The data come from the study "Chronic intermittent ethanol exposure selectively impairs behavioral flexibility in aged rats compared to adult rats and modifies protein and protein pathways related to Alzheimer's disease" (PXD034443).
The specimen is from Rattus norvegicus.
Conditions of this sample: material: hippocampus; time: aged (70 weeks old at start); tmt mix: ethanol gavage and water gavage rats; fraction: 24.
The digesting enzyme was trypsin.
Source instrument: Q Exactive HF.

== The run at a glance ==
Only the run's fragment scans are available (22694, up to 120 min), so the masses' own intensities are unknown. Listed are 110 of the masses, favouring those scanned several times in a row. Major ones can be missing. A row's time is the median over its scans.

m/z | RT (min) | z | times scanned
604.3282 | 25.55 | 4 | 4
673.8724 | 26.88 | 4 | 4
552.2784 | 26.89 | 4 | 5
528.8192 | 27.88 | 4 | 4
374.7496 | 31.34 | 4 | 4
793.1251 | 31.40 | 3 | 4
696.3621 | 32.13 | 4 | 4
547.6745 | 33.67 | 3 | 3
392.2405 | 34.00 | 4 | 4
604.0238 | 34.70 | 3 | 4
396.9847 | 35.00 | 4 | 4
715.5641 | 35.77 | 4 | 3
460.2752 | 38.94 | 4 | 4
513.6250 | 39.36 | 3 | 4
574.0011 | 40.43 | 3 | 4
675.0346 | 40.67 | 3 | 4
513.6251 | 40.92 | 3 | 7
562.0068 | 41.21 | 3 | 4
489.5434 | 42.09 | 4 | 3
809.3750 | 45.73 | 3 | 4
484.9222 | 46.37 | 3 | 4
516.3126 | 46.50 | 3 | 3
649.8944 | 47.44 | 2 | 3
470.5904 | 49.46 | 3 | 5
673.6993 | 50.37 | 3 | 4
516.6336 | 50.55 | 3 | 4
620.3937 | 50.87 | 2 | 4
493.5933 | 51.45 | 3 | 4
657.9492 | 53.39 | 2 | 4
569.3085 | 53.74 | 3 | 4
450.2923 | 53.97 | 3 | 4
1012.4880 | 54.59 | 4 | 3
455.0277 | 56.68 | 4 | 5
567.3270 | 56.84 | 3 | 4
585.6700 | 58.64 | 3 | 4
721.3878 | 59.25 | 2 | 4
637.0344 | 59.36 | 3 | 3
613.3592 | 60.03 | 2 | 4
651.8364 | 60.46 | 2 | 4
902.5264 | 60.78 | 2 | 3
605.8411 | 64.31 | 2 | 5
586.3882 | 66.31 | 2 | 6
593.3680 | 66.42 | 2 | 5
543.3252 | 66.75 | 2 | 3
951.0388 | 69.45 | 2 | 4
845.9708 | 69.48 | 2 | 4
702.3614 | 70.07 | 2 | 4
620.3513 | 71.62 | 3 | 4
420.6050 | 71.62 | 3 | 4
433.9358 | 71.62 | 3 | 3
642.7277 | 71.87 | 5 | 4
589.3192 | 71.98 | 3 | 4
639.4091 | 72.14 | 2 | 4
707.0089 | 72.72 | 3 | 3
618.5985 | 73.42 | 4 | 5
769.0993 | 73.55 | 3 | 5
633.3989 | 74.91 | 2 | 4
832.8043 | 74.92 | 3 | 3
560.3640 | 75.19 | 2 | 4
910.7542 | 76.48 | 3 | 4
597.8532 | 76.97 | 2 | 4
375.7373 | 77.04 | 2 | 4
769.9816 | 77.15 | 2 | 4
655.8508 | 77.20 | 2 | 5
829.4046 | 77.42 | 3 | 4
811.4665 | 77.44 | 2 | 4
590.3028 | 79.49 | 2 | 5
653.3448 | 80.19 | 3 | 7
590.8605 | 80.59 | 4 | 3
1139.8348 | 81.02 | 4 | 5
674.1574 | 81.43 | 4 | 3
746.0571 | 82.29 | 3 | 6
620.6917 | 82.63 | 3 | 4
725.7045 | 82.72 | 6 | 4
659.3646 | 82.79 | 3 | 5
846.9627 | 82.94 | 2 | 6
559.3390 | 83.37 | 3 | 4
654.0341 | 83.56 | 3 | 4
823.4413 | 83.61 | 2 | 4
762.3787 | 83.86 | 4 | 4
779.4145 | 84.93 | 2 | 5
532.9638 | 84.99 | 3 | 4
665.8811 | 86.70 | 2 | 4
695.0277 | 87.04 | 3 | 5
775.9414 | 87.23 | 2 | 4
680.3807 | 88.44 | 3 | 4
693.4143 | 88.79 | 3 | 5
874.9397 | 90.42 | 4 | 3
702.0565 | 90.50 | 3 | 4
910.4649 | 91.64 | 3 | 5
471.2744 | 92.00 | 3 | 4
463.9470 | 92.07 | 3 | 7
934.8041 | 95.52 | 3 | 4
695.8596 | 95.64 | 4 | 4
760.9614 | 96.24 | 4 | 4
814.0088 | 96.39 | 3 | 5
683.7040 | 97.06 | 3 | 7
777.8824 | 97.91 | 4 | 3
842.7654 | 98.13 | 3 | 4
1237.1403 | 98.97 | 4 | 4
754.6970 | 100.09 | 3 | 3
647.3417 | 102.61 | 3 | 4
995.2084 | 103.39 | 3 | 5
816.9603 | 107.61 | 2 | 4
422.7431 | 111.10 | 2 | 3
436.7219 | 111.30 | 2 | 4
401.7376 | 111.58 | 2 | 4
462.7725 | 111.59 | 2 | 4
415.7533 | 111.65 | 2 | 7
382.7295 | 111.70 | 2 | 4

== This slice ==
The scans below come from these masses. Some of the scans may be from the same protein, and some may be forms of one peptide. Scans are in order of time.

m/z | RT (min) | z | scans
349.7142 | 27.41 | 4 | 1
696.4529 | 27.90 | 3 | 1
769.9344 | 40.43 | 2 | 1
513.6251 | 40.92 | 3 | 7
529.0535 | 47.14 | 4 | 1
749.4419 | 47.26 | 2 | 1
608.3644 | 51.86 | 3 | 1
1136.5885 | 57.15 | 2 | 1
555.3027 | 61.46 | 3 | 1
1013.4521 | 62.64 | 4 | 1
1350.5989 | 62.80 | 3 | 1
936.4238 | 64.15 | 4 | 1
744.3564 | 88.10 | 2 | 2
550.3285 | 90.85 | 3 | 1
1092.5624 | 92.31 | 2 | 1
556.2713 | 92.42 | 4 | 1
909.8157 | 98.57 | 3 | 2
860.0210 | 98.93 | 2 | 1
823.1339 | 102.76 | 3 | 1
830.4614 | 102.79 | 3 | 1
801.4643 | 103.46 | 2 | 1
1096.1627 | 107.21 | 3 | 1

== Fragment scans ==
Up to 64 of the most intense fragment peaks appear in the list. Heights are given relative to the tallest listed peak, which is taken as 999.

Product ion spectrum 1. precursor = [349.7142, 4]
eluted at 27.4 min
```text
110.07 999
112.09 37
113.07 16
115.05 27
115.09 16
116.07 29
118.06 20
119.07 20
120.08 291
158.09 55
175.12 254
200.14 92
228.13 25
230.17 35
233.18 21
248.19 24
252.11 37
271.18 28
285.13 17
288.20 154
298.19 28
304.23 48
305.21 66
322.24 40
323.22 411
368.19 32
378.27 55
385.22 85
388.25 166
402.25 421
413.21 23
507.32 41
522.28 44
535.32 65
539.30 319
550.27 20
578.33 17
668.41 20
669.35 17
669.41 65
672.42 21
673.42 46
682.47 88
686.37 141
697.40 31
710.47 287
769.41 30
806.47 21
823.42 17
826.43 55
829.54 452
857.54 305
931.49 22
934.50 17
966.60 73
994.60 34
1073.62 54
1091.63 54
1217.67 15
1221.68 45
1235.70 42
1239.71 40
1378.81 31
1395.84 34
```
Proposed sequence: none found

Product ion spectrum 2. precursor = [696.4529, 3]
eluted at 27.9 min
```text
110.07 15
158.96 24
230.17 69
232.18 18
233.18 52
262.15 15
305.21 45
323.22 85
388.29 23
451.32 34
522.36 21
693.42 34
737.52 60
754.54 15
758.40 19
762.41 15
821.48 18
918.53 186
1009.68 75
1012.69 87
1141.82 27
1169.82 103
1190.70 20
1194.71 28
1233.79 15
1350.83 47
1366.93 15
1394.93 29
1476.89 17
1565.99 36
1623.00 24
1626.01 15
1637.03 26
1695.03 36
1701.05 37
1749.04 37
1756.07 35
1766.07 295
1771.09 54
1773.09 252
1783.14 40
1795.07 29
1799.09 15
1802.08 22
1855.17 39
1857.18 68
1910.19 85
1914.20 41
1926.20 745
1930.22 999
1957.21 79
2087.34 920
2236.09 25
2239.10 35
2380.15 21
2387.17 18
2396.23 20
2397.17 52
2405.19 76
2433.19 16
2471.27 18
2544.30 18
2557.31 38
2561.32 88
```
Proposed sequence: [TMTpro]-K[TMTpro]K[TMTpro]PGAGNAK[TMTpro] (prob. 0.90)
Source protein: Isoform 1B of Metabotropic glutamate receptor 1 (Grm1, P23385-2) (or a close relative)
What each peak is: p = 2087.34; y7 = 918.53; b2 = 1169.82; b1 = 737.52; y8 = 1350.83; tag ion = 305.21; b7 = 1565.99; y1 = 451.32; y4 = 693.42; b5 = 1394.93; a2 = 1141.82; b8 = 1637.03; y2 = 522.36; y6 = 821.48; a5 = 1366.93

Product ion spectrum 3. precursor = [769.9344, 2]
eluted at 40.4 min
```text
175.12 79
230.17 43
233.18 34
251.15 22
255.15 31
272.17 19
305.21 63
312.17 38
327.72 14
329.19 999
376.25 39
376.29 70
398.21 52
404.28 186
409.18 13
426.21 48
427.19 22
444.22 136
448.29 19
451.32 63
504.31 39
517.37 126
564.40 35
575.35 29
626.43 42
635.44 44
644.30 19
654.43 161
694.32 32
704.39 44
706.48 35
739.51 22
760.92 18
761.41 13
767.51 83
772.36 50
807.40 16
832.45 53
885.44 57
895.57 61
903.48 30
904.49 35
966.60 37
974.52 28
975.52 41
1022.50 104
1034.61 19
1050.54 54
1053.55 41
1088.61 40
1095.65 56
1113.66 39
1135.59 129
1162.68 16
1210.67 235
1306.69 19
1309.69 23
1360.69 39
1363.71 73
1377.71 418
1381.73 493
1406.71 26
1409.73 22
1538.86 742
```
Proposed sequence: [TMTpro]-VIHIQAEN[Deamidated]GPR (prob. 0.99)
Source protein: Hyaluronan and proteoglycan link protein 1 (Hapln1, P03994)
What each peak is: y3 = 329.19; p = 1538.86; b8 = 1210.67; b1 = 404.28; b3 = 654.43; y4 = 444.22; y10 = 1135.59; b2 = 517.37; y9 = 1022.50; b4 = 767.51; y1 = 175.12; a1 = 376.29; tag ion = 305.21; b5 = 895.57; y8 = 885.44; b7 = 1095.65; y7 = 772.36; y4-H2O = 426.21; a3 = 626.43; y3-NH3 = 312.17; b6 = 966.60; y2-NH3 = 255.15; a4 = 739.51; int IH = 251.15; y4-NH3 = 427.19; b5 2+ = 448.29; y2 = 272.17; y6 = 644.30; p-H2O 2+ = 760.92

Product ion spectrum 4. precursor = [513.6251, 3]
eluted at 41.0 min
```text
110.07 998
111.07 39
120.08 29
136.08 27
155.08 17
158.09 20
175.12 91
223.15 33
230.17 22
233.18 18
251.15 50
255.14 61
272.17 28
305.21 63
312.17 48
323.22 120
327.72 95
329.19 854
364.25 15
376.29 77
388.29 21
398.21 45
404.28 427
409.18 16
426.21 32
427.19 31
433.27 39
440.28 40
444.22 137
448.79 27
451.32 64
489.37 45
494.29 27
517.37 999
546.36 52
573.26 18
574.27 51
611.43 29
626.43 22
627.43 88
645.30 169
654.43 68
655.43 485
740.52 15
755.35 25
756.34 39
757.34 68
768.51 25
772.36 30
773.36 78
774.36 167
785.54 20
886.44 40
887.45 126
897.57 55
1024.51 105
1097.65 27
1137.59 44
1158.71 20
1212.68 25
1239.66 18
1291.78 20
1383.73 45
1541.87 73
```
The same neutral mass as scan 3, at another charge. Shared peaks include scan 3's b1, b2, b3, y1, y2, y3, y4 and y7.
Proposed sequence: [TMTpro]-VIHIQAEN[Deamidated]GPR (prob. 0.99)
Source protein: Hyaluronan and proteoglycan link protein 1 (Hapln1, P03994)
What each peak is: b2 = 517.37; immonium H = 110.07; y3 = 329.19; b1 = 404.28; y4 = 444.22; b3 2+ = 327.72; y1 = 175.12; a1 = 376.29; b3 = 654.43; tag ion = 305.21; y2-NH3 = 255.14; int IH = 251.15; y3-NH3 = 312.17; a2 = 489.37; int IH-CO = 223.15; y4-H2O = 426.21; y4-NH3 = 427.19; y7 = 772.36; y2 = 272.17; a3 = 626.43; y1-NH3 = 158.09; y5 = 573.26; int GP = 155.08

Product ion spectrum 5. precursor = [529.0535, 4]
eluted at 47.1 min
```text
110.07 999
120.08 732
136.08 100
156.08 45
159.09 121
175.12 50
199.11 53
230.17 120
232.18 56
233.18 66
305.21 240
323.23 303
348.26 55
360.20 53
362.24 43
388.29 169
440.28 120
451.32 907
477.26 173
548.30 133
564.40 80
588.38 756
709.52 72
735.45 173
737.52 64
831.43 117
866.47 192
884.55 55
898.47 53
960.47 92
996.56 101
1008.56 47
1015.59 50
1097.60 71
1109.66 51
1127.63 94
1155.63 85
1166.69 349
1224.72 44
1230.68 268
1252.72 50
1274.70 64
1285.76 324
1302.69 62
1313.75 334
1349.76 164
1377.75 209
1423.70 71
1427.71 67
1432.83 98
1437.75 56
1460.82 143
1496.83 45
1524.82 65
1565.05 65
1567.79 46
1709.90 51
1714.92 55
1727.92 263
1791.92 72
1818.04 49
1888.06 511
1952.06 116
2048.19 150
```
Proposed sequence: [TMTpro]-K[TMTpro]M[Oxidation]MTGGFFHK[TMTpro] isolated at M+1 (prob. 0.90); alternatively [TMTpro]-K[TMTpro]MM[Oxidation]TGGFFHK[TMTpro] isolated at M+1 (prob. 0.10)
Source protein: 4-aminobutyrate aminotransferase, mitochondrial (Abat, P50554)
What each peak is (top candidate): immonium H = 110.07; y1 = 451.32; y2 = 588.38; immonium F = 120.08; b6-CH4SO = 1166.69; b7-CH4SO = 1313.75; b6 = 1230.68; tag ion = 305.21; b7 = 1377.75; y3 = 735.45; a7 = 1349.76; b8-CH4SO = 1460.82; y6 = 996.56; a1 = 709.52; y7 = 1097.60; b8 = 1524.82; b1 = 737.52; b2 = 884.55; b5-CH4SO = 1109.66; b3 = 1015.59; a8 = 1496.83

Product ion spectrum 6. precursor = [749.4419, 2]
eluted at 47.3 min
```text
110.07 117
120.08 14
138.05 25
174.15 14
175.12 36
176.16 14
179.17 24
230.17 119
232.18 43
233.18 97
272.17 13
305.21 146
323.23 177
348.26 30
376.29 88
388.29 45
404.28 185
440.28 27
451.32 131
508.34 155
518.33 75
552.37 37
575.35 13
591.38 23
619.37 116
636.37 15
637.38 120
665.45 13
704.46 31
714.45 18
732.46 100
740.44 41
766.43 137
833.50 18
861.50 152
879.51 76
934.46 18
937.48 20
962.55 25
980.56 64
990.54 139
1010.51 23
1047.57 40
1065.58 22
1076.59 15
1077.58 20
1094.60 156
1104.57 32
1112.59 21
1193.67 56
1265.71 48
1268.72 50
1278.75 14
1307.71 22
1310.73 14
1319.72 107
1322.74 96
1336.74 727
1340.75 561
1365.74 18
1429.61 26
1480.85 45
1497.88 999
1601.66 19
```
Proposed sequence: [TMTpro]-VNTLEEGK[TMTpro] (prob. 0.99)
Source protein: Neuronal pentraxin-1 (Nptx1, P47971)
What each peak is: p = 1497.88; b1 = 404.28; y7 = 1094.60; y2 = 508.34; b5 = 861.50; tag ion = 305.21; b6 = 990.54; y4 = 766.43; y1 = 451.32; y3 = 637.38; b3 = 619.37; b4 = 732.46; a1 = 376.29; y5 = 879.51; b2 = 518.33; y6 = 980.56; p-H2O 2+ = 740.44; b7 = 1047.57; a4 = 704.46; y6-H2O = 962.55; a3 = 591.38; y7-NH3 = 1077.58; a5 = 833.50; b4-H2O = 714.45; y7-H2O = 1076.59

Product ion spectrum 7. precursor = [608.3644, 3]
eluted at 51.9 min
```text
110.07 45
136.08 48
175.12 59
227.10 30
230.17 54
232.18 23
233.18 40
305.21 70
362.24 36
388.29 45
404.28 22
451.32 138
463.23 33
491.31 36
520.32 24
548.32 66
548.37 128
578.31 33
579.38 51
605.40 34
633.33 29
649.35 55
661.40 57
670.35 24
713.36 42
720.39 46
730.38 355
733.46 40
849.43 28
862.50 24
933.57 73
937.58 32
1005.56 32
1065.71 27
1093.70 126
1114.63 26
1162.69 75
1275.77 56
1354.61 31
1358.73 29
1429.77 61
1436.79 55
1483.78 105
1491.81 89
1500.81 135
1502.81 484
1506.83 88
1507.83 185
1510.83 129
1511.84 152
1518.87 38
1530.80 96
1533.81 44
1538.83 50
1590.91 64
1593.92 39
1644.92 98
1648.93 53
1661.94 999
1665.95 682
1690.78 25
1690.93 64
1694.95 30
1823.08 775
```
Proposed sequence: [TMTpro]-GWIK[TMTpro]PGLGSGSR (prob. 0.90)
Source protein: Microsomal glutathione S-transferase 3 (Mgst3, D4ADS4)
What each peak is: p = 1823.08; y8 = 730.38; b4 = 1093.70; y9 = 1162.69; tag ion = 305.21; b2 = 548.32; y1 = 175.12; b3 = 661.40; y10 = 1275.77; y8-NH3 = 713.36; b1 = 362.24; y5 = 463.23; y7 = 633.33; a4 = 1065.71; a2 = 520.32

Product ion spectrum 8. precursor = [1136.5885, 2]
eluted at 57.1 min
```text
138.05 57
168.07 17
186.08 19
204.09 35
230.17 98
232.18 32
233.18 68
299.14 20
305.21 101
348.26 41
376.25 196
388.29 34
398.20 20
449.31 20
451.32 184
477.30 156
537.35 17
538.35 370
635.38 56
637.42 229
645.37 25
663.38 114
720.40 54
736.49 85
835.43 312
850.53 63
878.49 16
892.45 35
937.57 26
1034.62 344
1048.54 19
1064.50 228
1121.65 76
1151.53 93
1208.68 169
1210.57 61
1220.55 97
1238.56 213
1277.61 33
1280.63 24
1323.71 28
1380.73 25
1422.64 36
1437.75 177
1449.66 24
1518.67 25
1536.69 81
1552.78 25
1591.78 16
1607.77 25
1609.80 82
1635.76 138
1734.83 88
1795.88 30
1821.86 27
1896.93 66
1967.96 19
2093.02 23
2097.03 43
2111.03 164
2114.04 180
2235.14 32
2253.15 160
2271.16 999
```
Proposed sequence: [TMTpro]-ATWGDGGDSSPSNVVSK[TMTpro] (prob. 0.99)
Source protein: Synaptosomal-associated protein 23 (Snap23, O70377)
What each peak is: y2 = 538.35; y7 = 1034.62; b5 = 835.43; y3 = 637.42; b8 = 1064.50; b10 = 1238.56; b1 = 376.25; y1 = 451.32; y12 = 1437.75; y9 = 1208.68; b2 = 477.30; b14 = 1635.76; b3 = 663.38; tag ion = 305.21; b10-H2O = 1220.55; b9 = 1151.53; b15 = 1734.83; y4 = 736.49; y14 = 1609.80; b13 = 1536.69; y8 = 1121.65; y16 = 1896.93; y5 = 850.53; a10 = 1210.57; a3 = 635.38; b4 = 720.40; a1 = 348.26; b12 = 1422.64; b6 = 892.45; y15 = 1795.88; y10 = 1323.71; b16 = 1821.86; y6 = 937.57; b13-H2O = 1518.67; a14 = 1607.77; b3-H2O = 645.37; y11 = 1380.73; y13 = 1552.78; int PSN = 299.14; int PSNV = 398.20; a2 = 449.31; y14-H2O = 1591.78

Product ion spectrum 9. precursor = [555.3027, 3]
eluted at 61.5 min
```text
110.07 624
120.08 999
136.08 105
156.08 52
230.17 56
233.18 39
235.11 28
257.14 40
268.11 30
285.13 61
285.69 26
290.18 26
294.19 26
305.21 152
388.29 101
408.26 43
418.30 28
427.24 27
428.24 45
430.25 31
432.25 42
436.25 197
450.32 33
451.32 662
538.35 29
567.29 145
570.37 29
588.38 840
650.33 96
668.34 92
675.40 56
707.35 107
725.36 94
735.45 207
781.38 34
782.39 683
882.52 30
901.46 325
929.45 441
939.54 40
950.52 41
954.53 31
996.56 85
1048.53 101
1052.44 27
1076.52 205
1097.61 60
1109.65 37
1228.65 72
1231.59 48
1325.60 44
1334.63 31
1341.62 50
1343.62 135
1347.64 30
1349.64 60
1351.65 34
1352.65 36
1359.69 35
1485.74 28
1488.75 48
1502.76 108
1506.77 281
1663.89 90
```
Proposed sequence: [TMTpro]-MMTGGFFHK[TMTpro] (prob. 0.99)
Source protein: 4-aminobutyrate aminotransferase, mitochondrial (Abat, P50554)
What each peak is: immonium F = 120.08; y2 = 588.38; b5 = 782.39; y1 = 451.32; immonium H = 110.07; b6 = 929.45; a6 = 901.46; y3 = 735.45; b7 = 1076.52; b1 = 436.25; tag ion = 305.21; b2 = 567.29; b4-H2O = 707.35; a7 = 1048.53; b3-H2O = 650.33; b4 = 725.36; b3 = 668.34; p = 1663.89; y6 = 996.56; y8 = 1228.65; int FH = 285.13; y7 = 1097.61; a1 = 408.26; int FH-CO = 257.14; y5 = 939.54; y4 = 882.52; y2-H2O = 570.37

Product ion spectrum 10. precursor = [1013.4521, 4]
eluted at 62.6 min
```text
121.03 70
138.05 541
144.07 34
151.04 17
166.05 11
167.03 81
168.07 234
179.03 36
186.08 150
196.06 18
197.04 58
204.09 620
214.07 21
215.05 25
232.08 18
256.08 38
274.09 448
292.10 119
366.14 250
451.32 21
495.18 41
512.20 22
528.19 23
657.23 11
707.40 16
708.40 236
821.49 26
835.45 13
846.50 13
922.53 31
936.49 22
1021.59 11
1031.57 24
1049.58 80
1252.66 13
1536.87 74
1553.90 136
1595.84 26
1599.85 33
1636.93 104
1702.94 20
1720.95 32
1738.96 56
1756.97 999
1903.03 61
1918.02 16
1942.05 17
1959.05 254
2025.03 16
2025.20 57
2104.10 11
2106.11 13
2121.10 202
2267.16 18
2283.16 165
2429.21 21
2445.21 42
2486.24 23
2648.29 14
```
Proposed sequence: [TMTpro]-GGNVTLPC[Carbamidomethyl]K[TMTpro] plus an N-glycan near 2497 Da; its composition is open (prob. 0.90)
Source protein: Hyaluronan and proteoglycan link protein 1 (Hapln1, P03994)
What each peak is: Y1 = 1756.97; HexNAc = 204.09; HexNAc fragment = 138.05; HexHexNAc = 366.14; y3 = 708.40; HexNAc-2H2O = 168.07; HexNAc-H2O = 186.08; Y0 = 1553.90; Y1+Fuc = 1903.03; HexNAc fragment = 144.07; y5 = 922.53; y4 = 821.49; Hex2HexNAc = 528.19; HexHexNAcFuc = 512.20; y1 = 451.32; Y2+Fuc = 2106.11; b6 = 846.50; y6 = 1021.59

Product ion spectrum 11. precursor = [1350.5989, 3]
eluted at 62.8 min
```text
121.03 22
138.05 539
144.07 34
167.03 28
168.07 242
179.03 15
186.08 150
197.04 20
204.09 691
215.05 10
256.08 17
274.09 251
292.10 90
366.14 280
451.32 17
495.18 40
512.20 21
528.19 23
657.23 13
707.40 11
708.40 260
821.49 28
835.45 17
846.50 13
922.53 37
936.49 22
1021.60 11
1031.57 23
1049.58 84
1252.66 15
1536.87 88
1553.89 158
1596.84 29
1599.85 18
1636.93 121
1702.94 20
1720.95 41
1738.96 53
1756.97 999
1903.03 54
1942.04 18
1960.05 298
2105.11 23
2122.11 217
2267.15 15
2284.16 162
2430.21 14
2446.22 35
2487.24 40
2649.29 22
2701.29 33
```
Proposed sequence: [TMTpro]-GGNVTLPC[Carbamidomethyl]K[TMTpro] plus an N-glycan near 2496 Da; its composition is open (prob. 0.90)
Source protein: Hyaluronan and proteoglycan link protein 1 (Hapln1, P03994)
What each peak is: Y1 = 1756.97; HexNAc = 204.09; HexNAc fragment = 138.05; Y2 = 1960.05; HexHexNAc = 366.14; y3 = 708.40; NeuAc-H2O = 274.09; HexNAc-2H2O = 168.07; Y3 = 2122.11; Y4 = 2284.16; Y0 = 1553.89; HexNAc-H2O = 186.08; NeuAc = 292.10; y5 = 922.53; Y5 = 2446.22; HexNAc fragment = 144.07; y4 = 821.49; Hex2HexNAc = 528.19; y1 = 451.32; b6 = 846.50; HexHexNAcNeuAc = 657.23; y6 = 1021.60

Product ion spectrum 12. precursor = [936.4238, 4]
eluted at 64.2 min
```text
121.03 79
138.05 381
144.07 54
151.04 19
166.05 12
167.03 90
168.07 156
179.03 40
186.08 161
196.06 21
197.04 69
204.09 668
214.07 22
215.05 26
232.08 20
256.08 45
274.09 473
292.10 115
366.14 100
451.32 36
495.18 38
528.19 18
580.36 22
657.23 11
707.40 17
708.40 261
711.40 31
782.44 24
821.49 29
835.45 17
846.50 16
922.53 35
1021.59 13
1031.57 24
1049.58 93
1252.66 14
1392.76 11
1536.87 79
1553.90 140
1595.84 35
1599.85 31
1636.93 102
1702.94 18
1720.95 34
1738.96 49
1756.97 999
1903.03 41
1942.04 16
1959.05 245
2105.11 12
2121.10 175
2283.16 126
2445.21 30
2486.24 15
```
Proposed sequence: [TMTpro]-GGN[Glycan:HexNAc4Hex4Fuc1NeuAc2]VTLPC[Carbamidomethyl]K[TMTpro] (prob. 0.90)
Source protein: Hyaluronan and proteoglycan link protein 1 (Hapln1, P03994)
What each peak is: Y1 = 1756.97; HexNAc = 204.09; NeuAc-H2O = 274.09; HexNAc fragment = 138.05; y3 = 708.40; HexNAc-H2O = 186.08; HexNAc-2H2O = 168.07; Y0 = 1553.90; NeuAc = 292.10; HexHexNAc = 366.14; HexNAc fragment = 144.07; Y1+Fuc = 1903.03; y1 = 451.32; y5 = 922.53; y4 = 821.49; Hex2HexNAc = 528.19; b6 = 846.50; y6 = 1021.59; HexHexNAcNeuAc = 657.23

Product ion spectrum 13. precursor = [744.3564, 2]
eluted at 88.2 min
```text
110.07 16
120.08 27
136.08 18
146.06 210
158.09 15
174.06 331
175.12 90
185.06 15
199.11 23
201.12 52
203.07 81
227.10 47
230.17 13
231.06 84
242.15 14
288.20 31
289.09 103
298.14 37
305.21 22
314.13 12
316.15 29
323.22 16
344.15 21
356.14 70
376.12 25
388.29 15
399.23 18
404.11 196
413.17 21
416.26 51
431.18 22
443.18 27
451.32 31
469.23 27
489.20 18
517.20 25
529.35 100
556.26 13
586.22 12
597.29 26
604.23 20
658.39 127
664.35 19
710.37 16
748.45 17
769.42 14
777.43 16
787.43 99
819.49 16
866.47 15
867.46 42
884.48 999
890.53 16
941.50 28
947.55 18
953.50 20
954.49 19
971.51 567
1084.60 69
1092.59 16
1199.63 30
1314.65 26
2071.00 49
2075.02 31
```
Proposed sequence: [Acetyl]-MDDLSPEEIQLR (prob. 0.99)
Source protein: Synaptosomal-associated protein 23 (Snap23, O70377)
What each peak is: y7 = 884.48; y8 = 971.51; b1 = 174.06; a1 = 146.06; b3 = 404.11; y5 = 658.39; b2 = 289.09; y4 = 529.35; y6 = 787.43; y1 = 175.12; int DD = 231.06; int DD-CO = 203.07; int PEE = 356.14; y9 = 1084.60; int LS = 201.12; y3 = 416.26; int PE = 227.10; y7-NH3 = 867.46; int DLS-H2O = 298.14; y2 = 288.20; y10 = 1199.63; int DLS = 316.15; int PEEI = 469.23; int SPEE = 443.18; y11 = 1314.65; int PEEIQ = 597.29; a3 = 376.12; b4 = 517.20; int PE-CO = 199.11; int DDLS = 431.18; int DDL = 344.15; y8-H2O = 953.50; b5 = 604.23; y8-NH3 = 954.49; y3-NH3 = 399.23; a4 = 489.20; int PEEIQL = 710.37; y1-NH3 = 158.09; y7-H2O = 866.47; y6-H2O = 769.42; int IQ = 242.15; b5-H2O = 586.22; int SPE = 314.13

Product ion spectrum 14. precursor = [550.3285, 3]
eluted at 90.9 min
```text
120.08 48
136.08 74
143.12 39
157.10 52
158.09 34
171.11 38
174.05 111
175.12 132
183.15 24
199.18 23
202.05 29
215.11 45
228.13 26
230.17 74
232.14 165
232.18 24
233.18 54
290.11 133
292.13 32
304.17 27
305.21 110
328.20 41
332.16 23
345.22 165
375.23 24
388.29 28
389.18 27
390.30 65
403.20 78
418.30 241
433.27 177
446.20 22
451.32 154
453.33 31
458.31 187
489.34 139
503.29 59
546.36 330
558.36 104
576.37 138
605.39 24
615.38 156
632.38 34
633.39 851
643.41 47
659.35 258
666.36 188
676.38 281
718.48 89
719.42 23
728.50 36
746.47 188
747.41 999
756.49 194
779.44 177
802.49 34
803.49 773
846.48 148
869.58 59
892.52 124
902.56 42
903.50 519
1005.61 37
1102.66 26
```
Proposed sequence: [TMTpro]-IASGLGVAW[Dioxidation]IIGR (prob. 0.90)
Source protein: Microsomal glutathione S-transferase 3 (Mgst3, D4ADS4)
What each peak is: y6 = 747.41; b4 = 633.39; b6 = 803.49; y8 = 903.50; y5 = 676.38; y5-NH3 = 659.35; b1 = 418.30; b5 = 746.47; y4 = 458.31; y3 = 345.22; y2 = 232.14; b4-H2O = 615.38; y7 = 846.48; b2 = 489.34; b3 = 576.37; int AW[Dioxidation] = 290.11; y1 = 175.12; tag ion = 305.21; b3-H2O = 558.36; a5 = 718.48; int AW[Dioxidation]I = 403.20; a1 = 390.30; int GV = 157.10; y2-NH3 = 215.11; b7 = 902.56; y3-NH3 = 328.20; int GL-CO = 143.12; int GL = 171.11; y1-NH3 = 158.09; int VAW[Dioxidation] = 389.18; int W[Dioxidation]I-CO = 304.17; int GLG = 228.13; a4 = 605.39; int W[Dioxidation]I = 332.16; int GVAW[Dioxidation] = 446.20

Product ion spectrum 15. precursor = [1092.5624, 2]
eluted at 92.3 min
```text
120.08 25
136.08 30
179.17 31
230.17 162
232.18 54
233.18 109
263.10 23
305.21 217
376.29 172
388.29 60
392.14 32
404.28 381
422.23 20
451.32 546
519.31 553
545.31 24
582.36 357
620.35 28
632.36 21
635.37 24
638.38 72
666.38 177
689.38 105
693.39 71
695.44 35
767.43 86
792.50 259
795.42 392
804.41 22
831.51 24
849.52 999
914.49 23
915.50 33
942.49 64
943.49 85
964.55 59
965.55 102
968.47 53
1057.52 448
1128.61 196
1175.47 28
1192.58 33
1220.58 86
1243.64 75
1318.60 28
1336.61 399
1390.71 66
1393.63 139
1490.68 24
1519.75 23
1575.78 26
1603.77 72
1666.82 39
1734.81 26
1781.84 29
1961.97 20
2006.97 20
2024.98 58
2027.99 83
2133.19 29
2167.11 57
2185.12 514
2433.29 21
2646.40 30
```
Proposed sequence: [TMTpro]-VDFEFDYDGPLMK[TMTpro] (prob. 0.99)
Source protein: 4-aminobutyrate aminotransferase, mitochondrial (Abat, P50554)
What each peak is: y5 = 849.52; b2 = 519.31; y1 = 451.32; b6 = 1057.52; b4 = 795.42; b1 = 404.28; y2 = 582.36; y4 = 792.50; tag ion = 305.21; b3 = 666.38; a1 = 376.29; b7 = 1220.58; a4 = 767.43; a3 = 638.38; b5 = 942.49; y6 = 964.55; y3 = 695.44; a7 = 1192.58; int DFE = 392.14; immonium Y = 136.08; immonium F = 120.08; a5 = 914.49; int DF = 263.10

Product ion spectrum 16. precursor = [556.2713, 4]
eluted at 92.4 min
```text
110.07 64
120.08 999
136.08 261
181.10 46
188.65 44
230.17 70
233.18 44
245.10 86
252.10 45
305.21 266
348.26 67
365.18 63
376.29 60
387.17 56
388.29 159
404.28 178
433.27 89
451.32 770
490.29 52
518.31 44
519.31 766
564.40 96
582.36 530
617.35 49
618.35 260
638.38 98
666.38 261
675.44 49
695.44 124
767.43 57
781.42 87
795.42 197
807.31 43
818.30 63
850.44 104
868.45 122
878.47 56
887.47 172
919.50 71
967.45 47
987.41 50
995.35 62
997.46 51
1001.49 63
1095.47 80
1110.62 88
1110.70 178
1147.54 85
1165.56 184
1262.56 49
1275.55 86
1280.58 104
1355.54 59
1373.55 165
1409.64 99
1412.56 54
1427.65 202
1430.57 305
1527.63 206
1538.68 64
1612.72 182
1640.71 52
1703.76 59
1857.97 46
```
Compared with scan 15, the neutral mass is about 37.95 Da heavier. Shared peaks include that scan's b1, b2, b3, b4, y1, y2 and y3. Shifted by that mass: scan 15's b6 to 1095.47.
Proposed sequence: [TMTpro]-VDFEFDYDGPLMK[TMTpro] plus a calcium ion in place of two protons (+37.947 Da), site not determined (prob. 0.90)
Source protein: 4-aminobutyrate aminotransferase, mitochondrial (Abat, P50554)
What each peak is: immonium F = 120.08; y1 = 451.32; b2 = 519.31; y2 = 582.36; b9 = 1430.57; tag ion = 305.21; immonium Y = 136.08; b3 = 666.38; b10 = 1527.63; y9 = 1427.65; b4 = 795.42; a11 = 1612.72; b1 = 404.28; b8 = 1373.55; y3 = 695.44; y8 = 1280.58; y9-H2O = 1409.64; a3 = 638.38; b6 = 1095.47; y10-H2O = 1538.68; a1 = 376.29; b8-H2O = 1355.54; y11 = 1703.76; a4 = 767.43; b9-H2O = 1412.56; b11 = 1640.71; y8-H2O = 1262.56

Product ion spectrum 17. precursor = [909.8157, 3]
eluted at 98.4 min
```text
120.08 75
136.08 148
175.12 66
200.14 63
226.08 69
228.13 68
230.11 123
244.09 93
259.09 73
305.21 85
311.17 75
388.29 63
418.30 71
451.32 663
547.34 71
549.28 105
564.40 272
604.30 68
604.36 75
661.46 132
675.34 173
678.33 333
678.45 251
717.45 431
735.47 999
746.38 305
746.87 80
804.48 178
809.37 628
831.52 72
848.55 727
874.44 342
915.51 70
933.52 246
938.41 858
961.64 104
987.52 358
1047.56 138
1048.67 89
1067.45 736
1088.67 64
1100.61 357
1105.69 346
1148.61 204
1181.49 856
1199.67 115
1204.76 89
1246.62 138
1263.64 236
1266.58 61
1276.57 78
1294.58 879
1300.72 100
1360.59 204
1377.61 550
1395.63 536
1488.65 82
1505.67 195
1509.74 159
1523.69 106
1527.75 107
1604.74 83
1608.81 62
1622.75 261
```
Proposed sequence: [TMTpro]-EDEMEENLTQVGSILGNLK[TMTpro] (prob. 0.99)
Source protein: Synaptosomal-associated protein 23 (Snap23, O70377)
What each peak is: y4 = 735.47; b8 = 1294.58; b5 = 938.41; b7 = 1181.49; b6 = 1067.45; y5 = 848.55; y1 = 451.32; b4 = 809.37; b9-H2O = 1377.61; b9 = 1395.63; y8 = 1105.69; b3 = 678.33; y2 = 564.40; b11 = 1622.75; y3 = 678.45; b10-H2O = 1505.67; int TQ = 230.11; b10 = 1523.69; b2 = 549.28; y6 = 961.64; int EN = 244.09; y7 = 1048.67; y9 = 1204.76; tag ion = 305.21; b11-H2O = 1604.74; b8-H2O = 1276.57; int EE = 259.09; y5-NH3 = 831.52; int EN-H2O = 226.08; int NL = 228.13; y8-NH3 = 1088.67; int NL-CO = 200.14; a8 = 1266.58

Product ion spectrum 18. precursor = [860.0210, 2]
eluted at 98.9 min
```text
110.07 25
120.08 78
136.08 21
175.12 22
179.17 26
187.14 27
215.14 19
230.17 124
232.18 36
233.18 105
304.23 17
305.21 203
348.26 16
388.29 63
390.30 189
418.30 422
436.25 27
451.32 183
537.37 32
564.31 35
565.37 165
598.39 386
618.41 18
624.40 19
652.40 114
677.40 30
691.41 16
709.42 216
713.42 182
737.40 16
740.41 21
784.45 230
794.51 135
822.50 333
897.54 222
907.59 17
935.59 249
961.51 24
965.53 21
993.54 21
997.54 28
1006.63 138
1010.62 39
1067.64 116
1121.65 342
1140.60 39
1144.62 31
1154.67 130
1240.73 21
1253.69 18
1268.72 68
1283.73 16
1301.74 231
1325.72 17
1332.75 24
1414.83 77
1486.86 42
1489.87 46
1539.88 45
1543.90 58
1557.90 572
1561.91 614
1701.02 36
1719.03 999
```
Proposed sequence: [TMTpro]-IFSGILADFK[TMTpro] (prob. 0.99)
Source protein: 4-aminobutyrate aminotransferase, mitochondrial (Abat, P50554)
What each peak is: p = 1719.03; b1 = 418.30; y2 = 598.39; b8 = 1121.65; b5 = 822.50; b6 = 935.59; y9 = 1301.74; y4 = 784.45; y5 = 897.54; b4 = 709.42; tag ion = 305.21; a1 = 390.30; y1 = 451.32; y3 = 713.42; b2 = 565.37; b7 = 1006.63; a5 = 794.51; y8 = 1154.67; y7 = 1067.64; b3 = 652.40; immonium F = 120.08; b9 = 1268.72; y6 = 1010.62; a2 = 537.37; a9 = 1240.73; a3 = 624.40; a6 = 907.59; y9-H2O = 1283.73; b4-H2O = 691.41

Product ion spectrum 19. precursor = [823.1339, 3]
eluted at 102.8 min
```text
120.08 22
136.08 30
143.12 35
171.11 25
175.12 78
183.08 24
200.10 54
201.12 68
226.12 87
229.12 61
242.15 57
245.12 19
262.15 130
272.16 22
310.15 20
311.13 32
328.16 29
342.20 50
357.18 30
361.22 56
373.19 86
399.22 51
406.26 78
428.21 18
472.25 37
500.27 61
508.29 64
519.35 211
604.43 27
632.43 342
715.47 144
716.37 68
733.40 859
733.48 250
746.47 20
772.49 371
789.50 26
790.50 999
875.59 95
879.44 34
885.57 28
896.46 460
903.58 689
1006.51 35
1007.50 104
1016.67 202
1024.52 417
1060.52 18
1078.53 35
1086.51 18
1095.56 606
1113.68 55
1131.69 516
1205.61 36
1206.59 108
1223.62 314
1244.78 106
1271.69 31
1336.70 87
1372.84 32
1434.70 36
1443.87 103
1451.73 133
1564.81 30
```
Proposed sequence: [TMTpro]-TLLTGLLDLQAQYPQFVSR (prob. 0.99)
Source protein: 4-aminobutyrate aminotransferase, mitochondrial (Abat, P50554)
What each peak is: b5 = 790.50; y6 = 733.40; b6 = 903.58; y9 = 1095.56; b8 = 1131.69; y7 = 896.46; y8 = 1024.52; b5-H2O = 772.49; b3 = 632.43; y10 = 1223.62; b4 = 733.48; b2 = 519.35; b7 = 1016.67; b4-H2O = 715.47; y12 = 1451.73; y2 = 262.15; y10-NH3 = 1206.59; b9 = 1244.78; y8-NH3 = 1007.50; b11 = 1443.87; a6 = 875.59; int PQ = 226.12; y11 = 1336.70; int PQF = 373.19; y1 = 175.12; b1 = 406.26; int LD-CO = 201.12; y6-NH3 = 716.37; y4 = 508.29; int LD = 229.12; int LQ = 242.15; y3 = 361.22; b8-H2O = 1113.68; int QA = 200.10; int GLLD = 399.22; int LLD = 342.20; int PQFV = 472.25; y12-NH3 = 1434.70; y10-H2O = 1205.61; y8-H2O = 1006.51; int GL-CO = 143.12; y9-NH3 = 1078.53; y7-NH3 = 879.44; b10 = 1372.84; immonium Y = 136.08; y13 = 1564.81; int DLQ = 357.18; int QAQ = 328.16; b6-H2O = 885.57; a3 = 604.43; int GL = 171.11; immonium F = 120.08; int LTG = 272.16; y2-NH3 = 245.12; int DLQA = 428.21

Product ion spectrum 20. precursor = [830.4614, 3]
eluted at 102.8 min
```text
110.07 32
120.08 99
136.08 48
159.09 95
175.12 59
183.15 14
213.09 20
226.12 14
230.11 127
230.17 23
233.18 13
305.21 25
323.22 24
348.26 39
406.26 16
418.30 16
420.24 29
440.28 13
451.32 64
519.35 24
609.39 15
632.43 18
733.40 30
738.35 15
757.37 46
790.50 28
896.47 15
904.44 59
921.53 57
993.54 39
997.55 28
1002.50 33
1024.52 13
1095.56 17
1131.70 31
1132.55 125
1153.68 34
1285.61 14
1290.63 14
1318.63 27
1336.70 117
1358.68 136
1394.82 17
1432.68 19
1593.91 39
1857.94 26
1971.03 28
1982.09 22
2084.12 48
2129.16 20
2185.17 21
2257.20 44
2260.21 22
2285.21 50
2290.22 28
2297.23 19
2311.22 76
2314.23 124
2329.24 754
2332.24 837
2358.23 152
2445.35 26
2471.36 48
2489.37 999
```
Proposed sequence: [TMTpro]-TLLTGLLDLQAQYPQFVSR with a sodium ion in place of a proton (+21.982 Da); the site is not settled (prob. 0.40); alternatively something unlisted (prob. 0.60)
Source protein: 4-aminobutyrate aminotransferase, mitochondrial (Abat, P50554), if the peptide is right
What each peak is: p = 2489.37; y11 = 1336.70; immonium F = 120.08; y1 = 175.12; immonium Y = 136.08; y18 = 2084.12; b12 = 1593.91; b8 = 1153.68; y6 = 733.40; b5 = 790.50; y17 = 1971.03; y16 = 1857.94; tag ion = 305.21; b2 = 519.35; b15 = 1982.09; b16 = 2129.16; b3 = 632.43; b10 = 1394.82; y9 = 1095.56; b1 = 406.26; y7 = 896.47; y8 = 1024.52

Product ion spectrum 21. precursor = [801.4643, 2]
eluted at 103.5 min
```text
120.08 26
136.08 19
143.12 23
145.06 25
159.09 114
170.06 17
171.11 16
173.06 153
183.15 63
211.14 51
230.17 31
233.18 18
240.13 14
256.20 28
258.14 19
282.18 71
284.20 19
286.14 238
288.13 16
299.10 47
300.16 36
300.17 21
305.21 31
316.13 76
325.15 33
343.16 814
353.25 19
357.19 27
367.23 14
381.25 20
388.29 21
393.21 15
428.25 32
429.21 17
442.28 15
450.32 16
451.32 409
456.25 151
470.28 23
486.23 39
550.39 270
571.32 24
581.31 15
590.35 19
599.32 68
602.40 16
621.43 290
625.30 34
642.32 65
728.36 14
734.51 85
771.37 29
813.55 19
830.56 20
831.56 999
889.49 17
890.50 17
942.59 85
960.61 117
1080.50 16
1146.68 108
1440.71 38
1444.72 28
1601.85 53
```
Proposed sequence: [TMTpro]-DMGYPLAVK[TMTpro] (prob. 0.98)
Source protein: Ubiquitin carboxyl-terminal hydrolase (Usp13, A0ABK0M4U5)
What each peak is: y5 = 831.56; y1 = 451.32; y3 = 621.43; y2 = 550.39; y4 = 734.51; int PLA = 282.18; tag ion = 305.21; b4 = 771.37; int PLAV = 381.25; int LAV = 284.20; immonium Y = 136.08

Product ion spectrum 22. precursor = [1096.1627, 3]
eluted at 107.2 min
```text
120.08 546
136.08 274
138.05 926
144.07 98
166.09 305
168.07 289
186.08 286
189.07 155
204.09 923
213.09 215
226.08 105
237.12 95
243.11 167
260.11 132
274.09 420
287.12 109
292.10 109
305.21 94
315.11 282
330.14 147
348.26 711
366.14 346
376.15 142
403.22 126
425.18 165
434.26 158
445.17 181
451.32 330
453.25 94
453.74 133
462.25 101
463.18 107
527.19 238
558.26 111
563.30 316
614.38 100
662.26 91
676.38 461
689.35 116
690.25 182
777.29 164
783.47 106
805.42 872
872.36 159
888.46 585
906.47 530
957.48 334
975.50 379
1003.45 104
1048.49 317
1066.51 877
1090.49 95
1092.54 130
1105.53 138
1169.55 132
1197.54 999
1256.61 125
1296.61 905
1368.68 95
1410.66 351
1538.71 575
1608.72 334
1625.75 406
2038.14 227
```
Proposed sequence: [TMTpro]-EELETC[Carbamidomethyl]MVNQSPGC[Carbamidomethyl]PDYSILSFMGAF (prob. 0.99)
Source protein: 4-aminobutyrate aminotransferase, mitochondrial (Abat, P50554)
What each peak is: b7 = 1197.54; b8 = 1296.61; b6 = 1066.51; b4 = 805.42; b5-H2O = 888.46; b10 = 1538.71; immonium F = 120.08; b5 = 906.47; b3 = 676.38; b11 = 1625.75; b9 = 1410.66; b11-NH3 = 1608.72; b6-H2O = 1048.49; b2 = 563.30; y1 = 166.09; int PGC[Carbamidomethyl] = 315.11; immonium Y = 136.08; int PGC[Carbamidomethyl]PD = 527.19; int PD = 213.09; int PGC[Carbamidomethyl]PDY = 690.25; int NQ = 243.11; y4 = 425.18; b1 = 434.26; int MG = 189.07; int NQS = 330.14; int PDY = 376.15; a7 = 1169.55; int MGA = 260.11; int PDYSIL = 689.35; int PDYS = 463.18; y2 = 237.12; p-NH3 3+ = 1090.49; tag ion = 305.21

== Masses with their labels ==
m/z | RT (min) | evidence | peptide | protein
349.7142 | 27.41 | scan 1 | no label | -
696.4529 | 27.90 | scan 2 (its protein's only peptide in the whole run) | [TMTpro]-K[TMTpro]K[TMTpro]PGAGNAK[TMTpro] | Grm1 (or a close relative) (rests on one peptide)
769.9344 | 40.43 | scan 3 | [TMTpro]-VIHIQAEN[Deamidated]GPR | Hapln1
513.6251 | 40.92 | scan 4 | [TMTpro]-VIHIQAEN[Deamidated]GPR | Hapln1
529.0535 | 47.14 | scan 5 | [TMTpro]-K[TMTpro]M[Oxidation]MTGGFFHK[TMTpro] isolated at M+1 (site uncertain) | Abat
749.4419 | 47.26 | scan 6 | [TMTpro]-VNTLEEGK[TMTpro] | Nptx1
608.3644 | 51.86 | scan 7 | [TMTpro]-GWIK[TMTpro]PGLGSGSR | Mgst3
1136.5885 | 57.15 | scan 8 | [TMTpro]-ATWGDGGDSSPSNVVSK[TMTpro] | Snap23
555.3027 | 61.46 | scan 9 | [TMTpro]-MMTGGFFHK[TMTpro] | Abat
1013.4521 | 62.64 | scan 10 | [TMTpro]-GGNVTLPC[Carbamidomethyl]K[TMTpro] carrying about 2497 Da of N-glycan of unsettled composition | Hapln1
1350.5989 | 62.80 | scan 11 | [TMTpro]-GGNVTLPC[Carbamidomethyl]K[TMTpro] plus an N-glycan near 2496 Da; its composition is open | Hapln1
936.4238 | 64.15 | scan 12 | [TMTpro]-GGN[Glycan:HexNAc4Hex4Fuc1NeuAc2]VTLPC[Carbamidomethyl]K[TMTpro] | Hapln1
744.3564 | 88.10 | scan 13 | [Acetyl]-MDDLSPEEIQLR | Snap23
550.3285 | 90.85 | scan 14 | [TMTpro]-IASGLGVAW[Dioxidation]IIGR | Mgst3
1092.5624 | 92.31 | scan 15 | [TMTpro]-VDFEFDYDGPLMK[TMTpro] | Abat
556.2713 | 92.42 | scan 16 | [TMTpro]-VDFEFDYDGPLMK[TMTpro], carrying a calcium ion in place of two protons (+37.947 Da) at an undetermined site | Abat
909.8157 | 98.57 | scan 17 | [TMTpro]-EDEMEENLTQVGSILGNLK[TMTpro] | Snap23
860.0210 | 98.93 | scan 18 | [TMTpro]-IFSGILADFK[TMTpro] | Abat
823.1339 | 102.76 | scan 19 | [TMTpro]-TLLTGLLDLQAQYPQFVSR | Abat
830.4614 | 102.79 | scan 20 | [TMTpro]-TLLTGLLDLQAQYPQFVSR with a sodium ion in place of a proton (+21.982 Da) (unlocalised) (only a guess) | Abat, if the peptide is right
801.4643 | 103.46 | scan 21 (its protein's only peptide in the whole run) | [TMTpro]-DMGYPLAVK[TMTpro] | Usp13 (rests on one peptide)
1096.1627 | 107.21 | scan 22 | [TMTpro]-EELETC[Carbamidomethyl]MVNQSPGC[Carbamidomethyl]PDYSILSFMGAF | Abat

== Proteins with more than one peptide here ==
- Scans 3, 4, 10, 11 and 12: 2 peptides of Hyaluronan and proteoglycan link protein 1 (Hapln1, P03994). These scans cover residues 29-39 and 54-62 of its 354 residues.
- Scans 5, 9, 15, 16, 18, 19 and 22: 6 peptides of 4-aminobutyrate aminotransferase, mitochondrial (Abat, P50554). These scans cover residues 35-47, 192-217, 358-367, 414-432 and 491-500 of its 500 residues. Scan 20 may belong here too.
- Scans 7 and 14: 2 peptides of Microsomal glutathione S-transferase 3 (Mgst3, D4ADS4). These scans cover residues 154-166 and 207-218 of its 221 residues.
- Scans 8, 13 and 17: 3 peptides of Synaptosomal-associated protein 23 (Snap23, O70377). These scans cover residues 1-12, 101-117 and 148-166 of its 210 residues.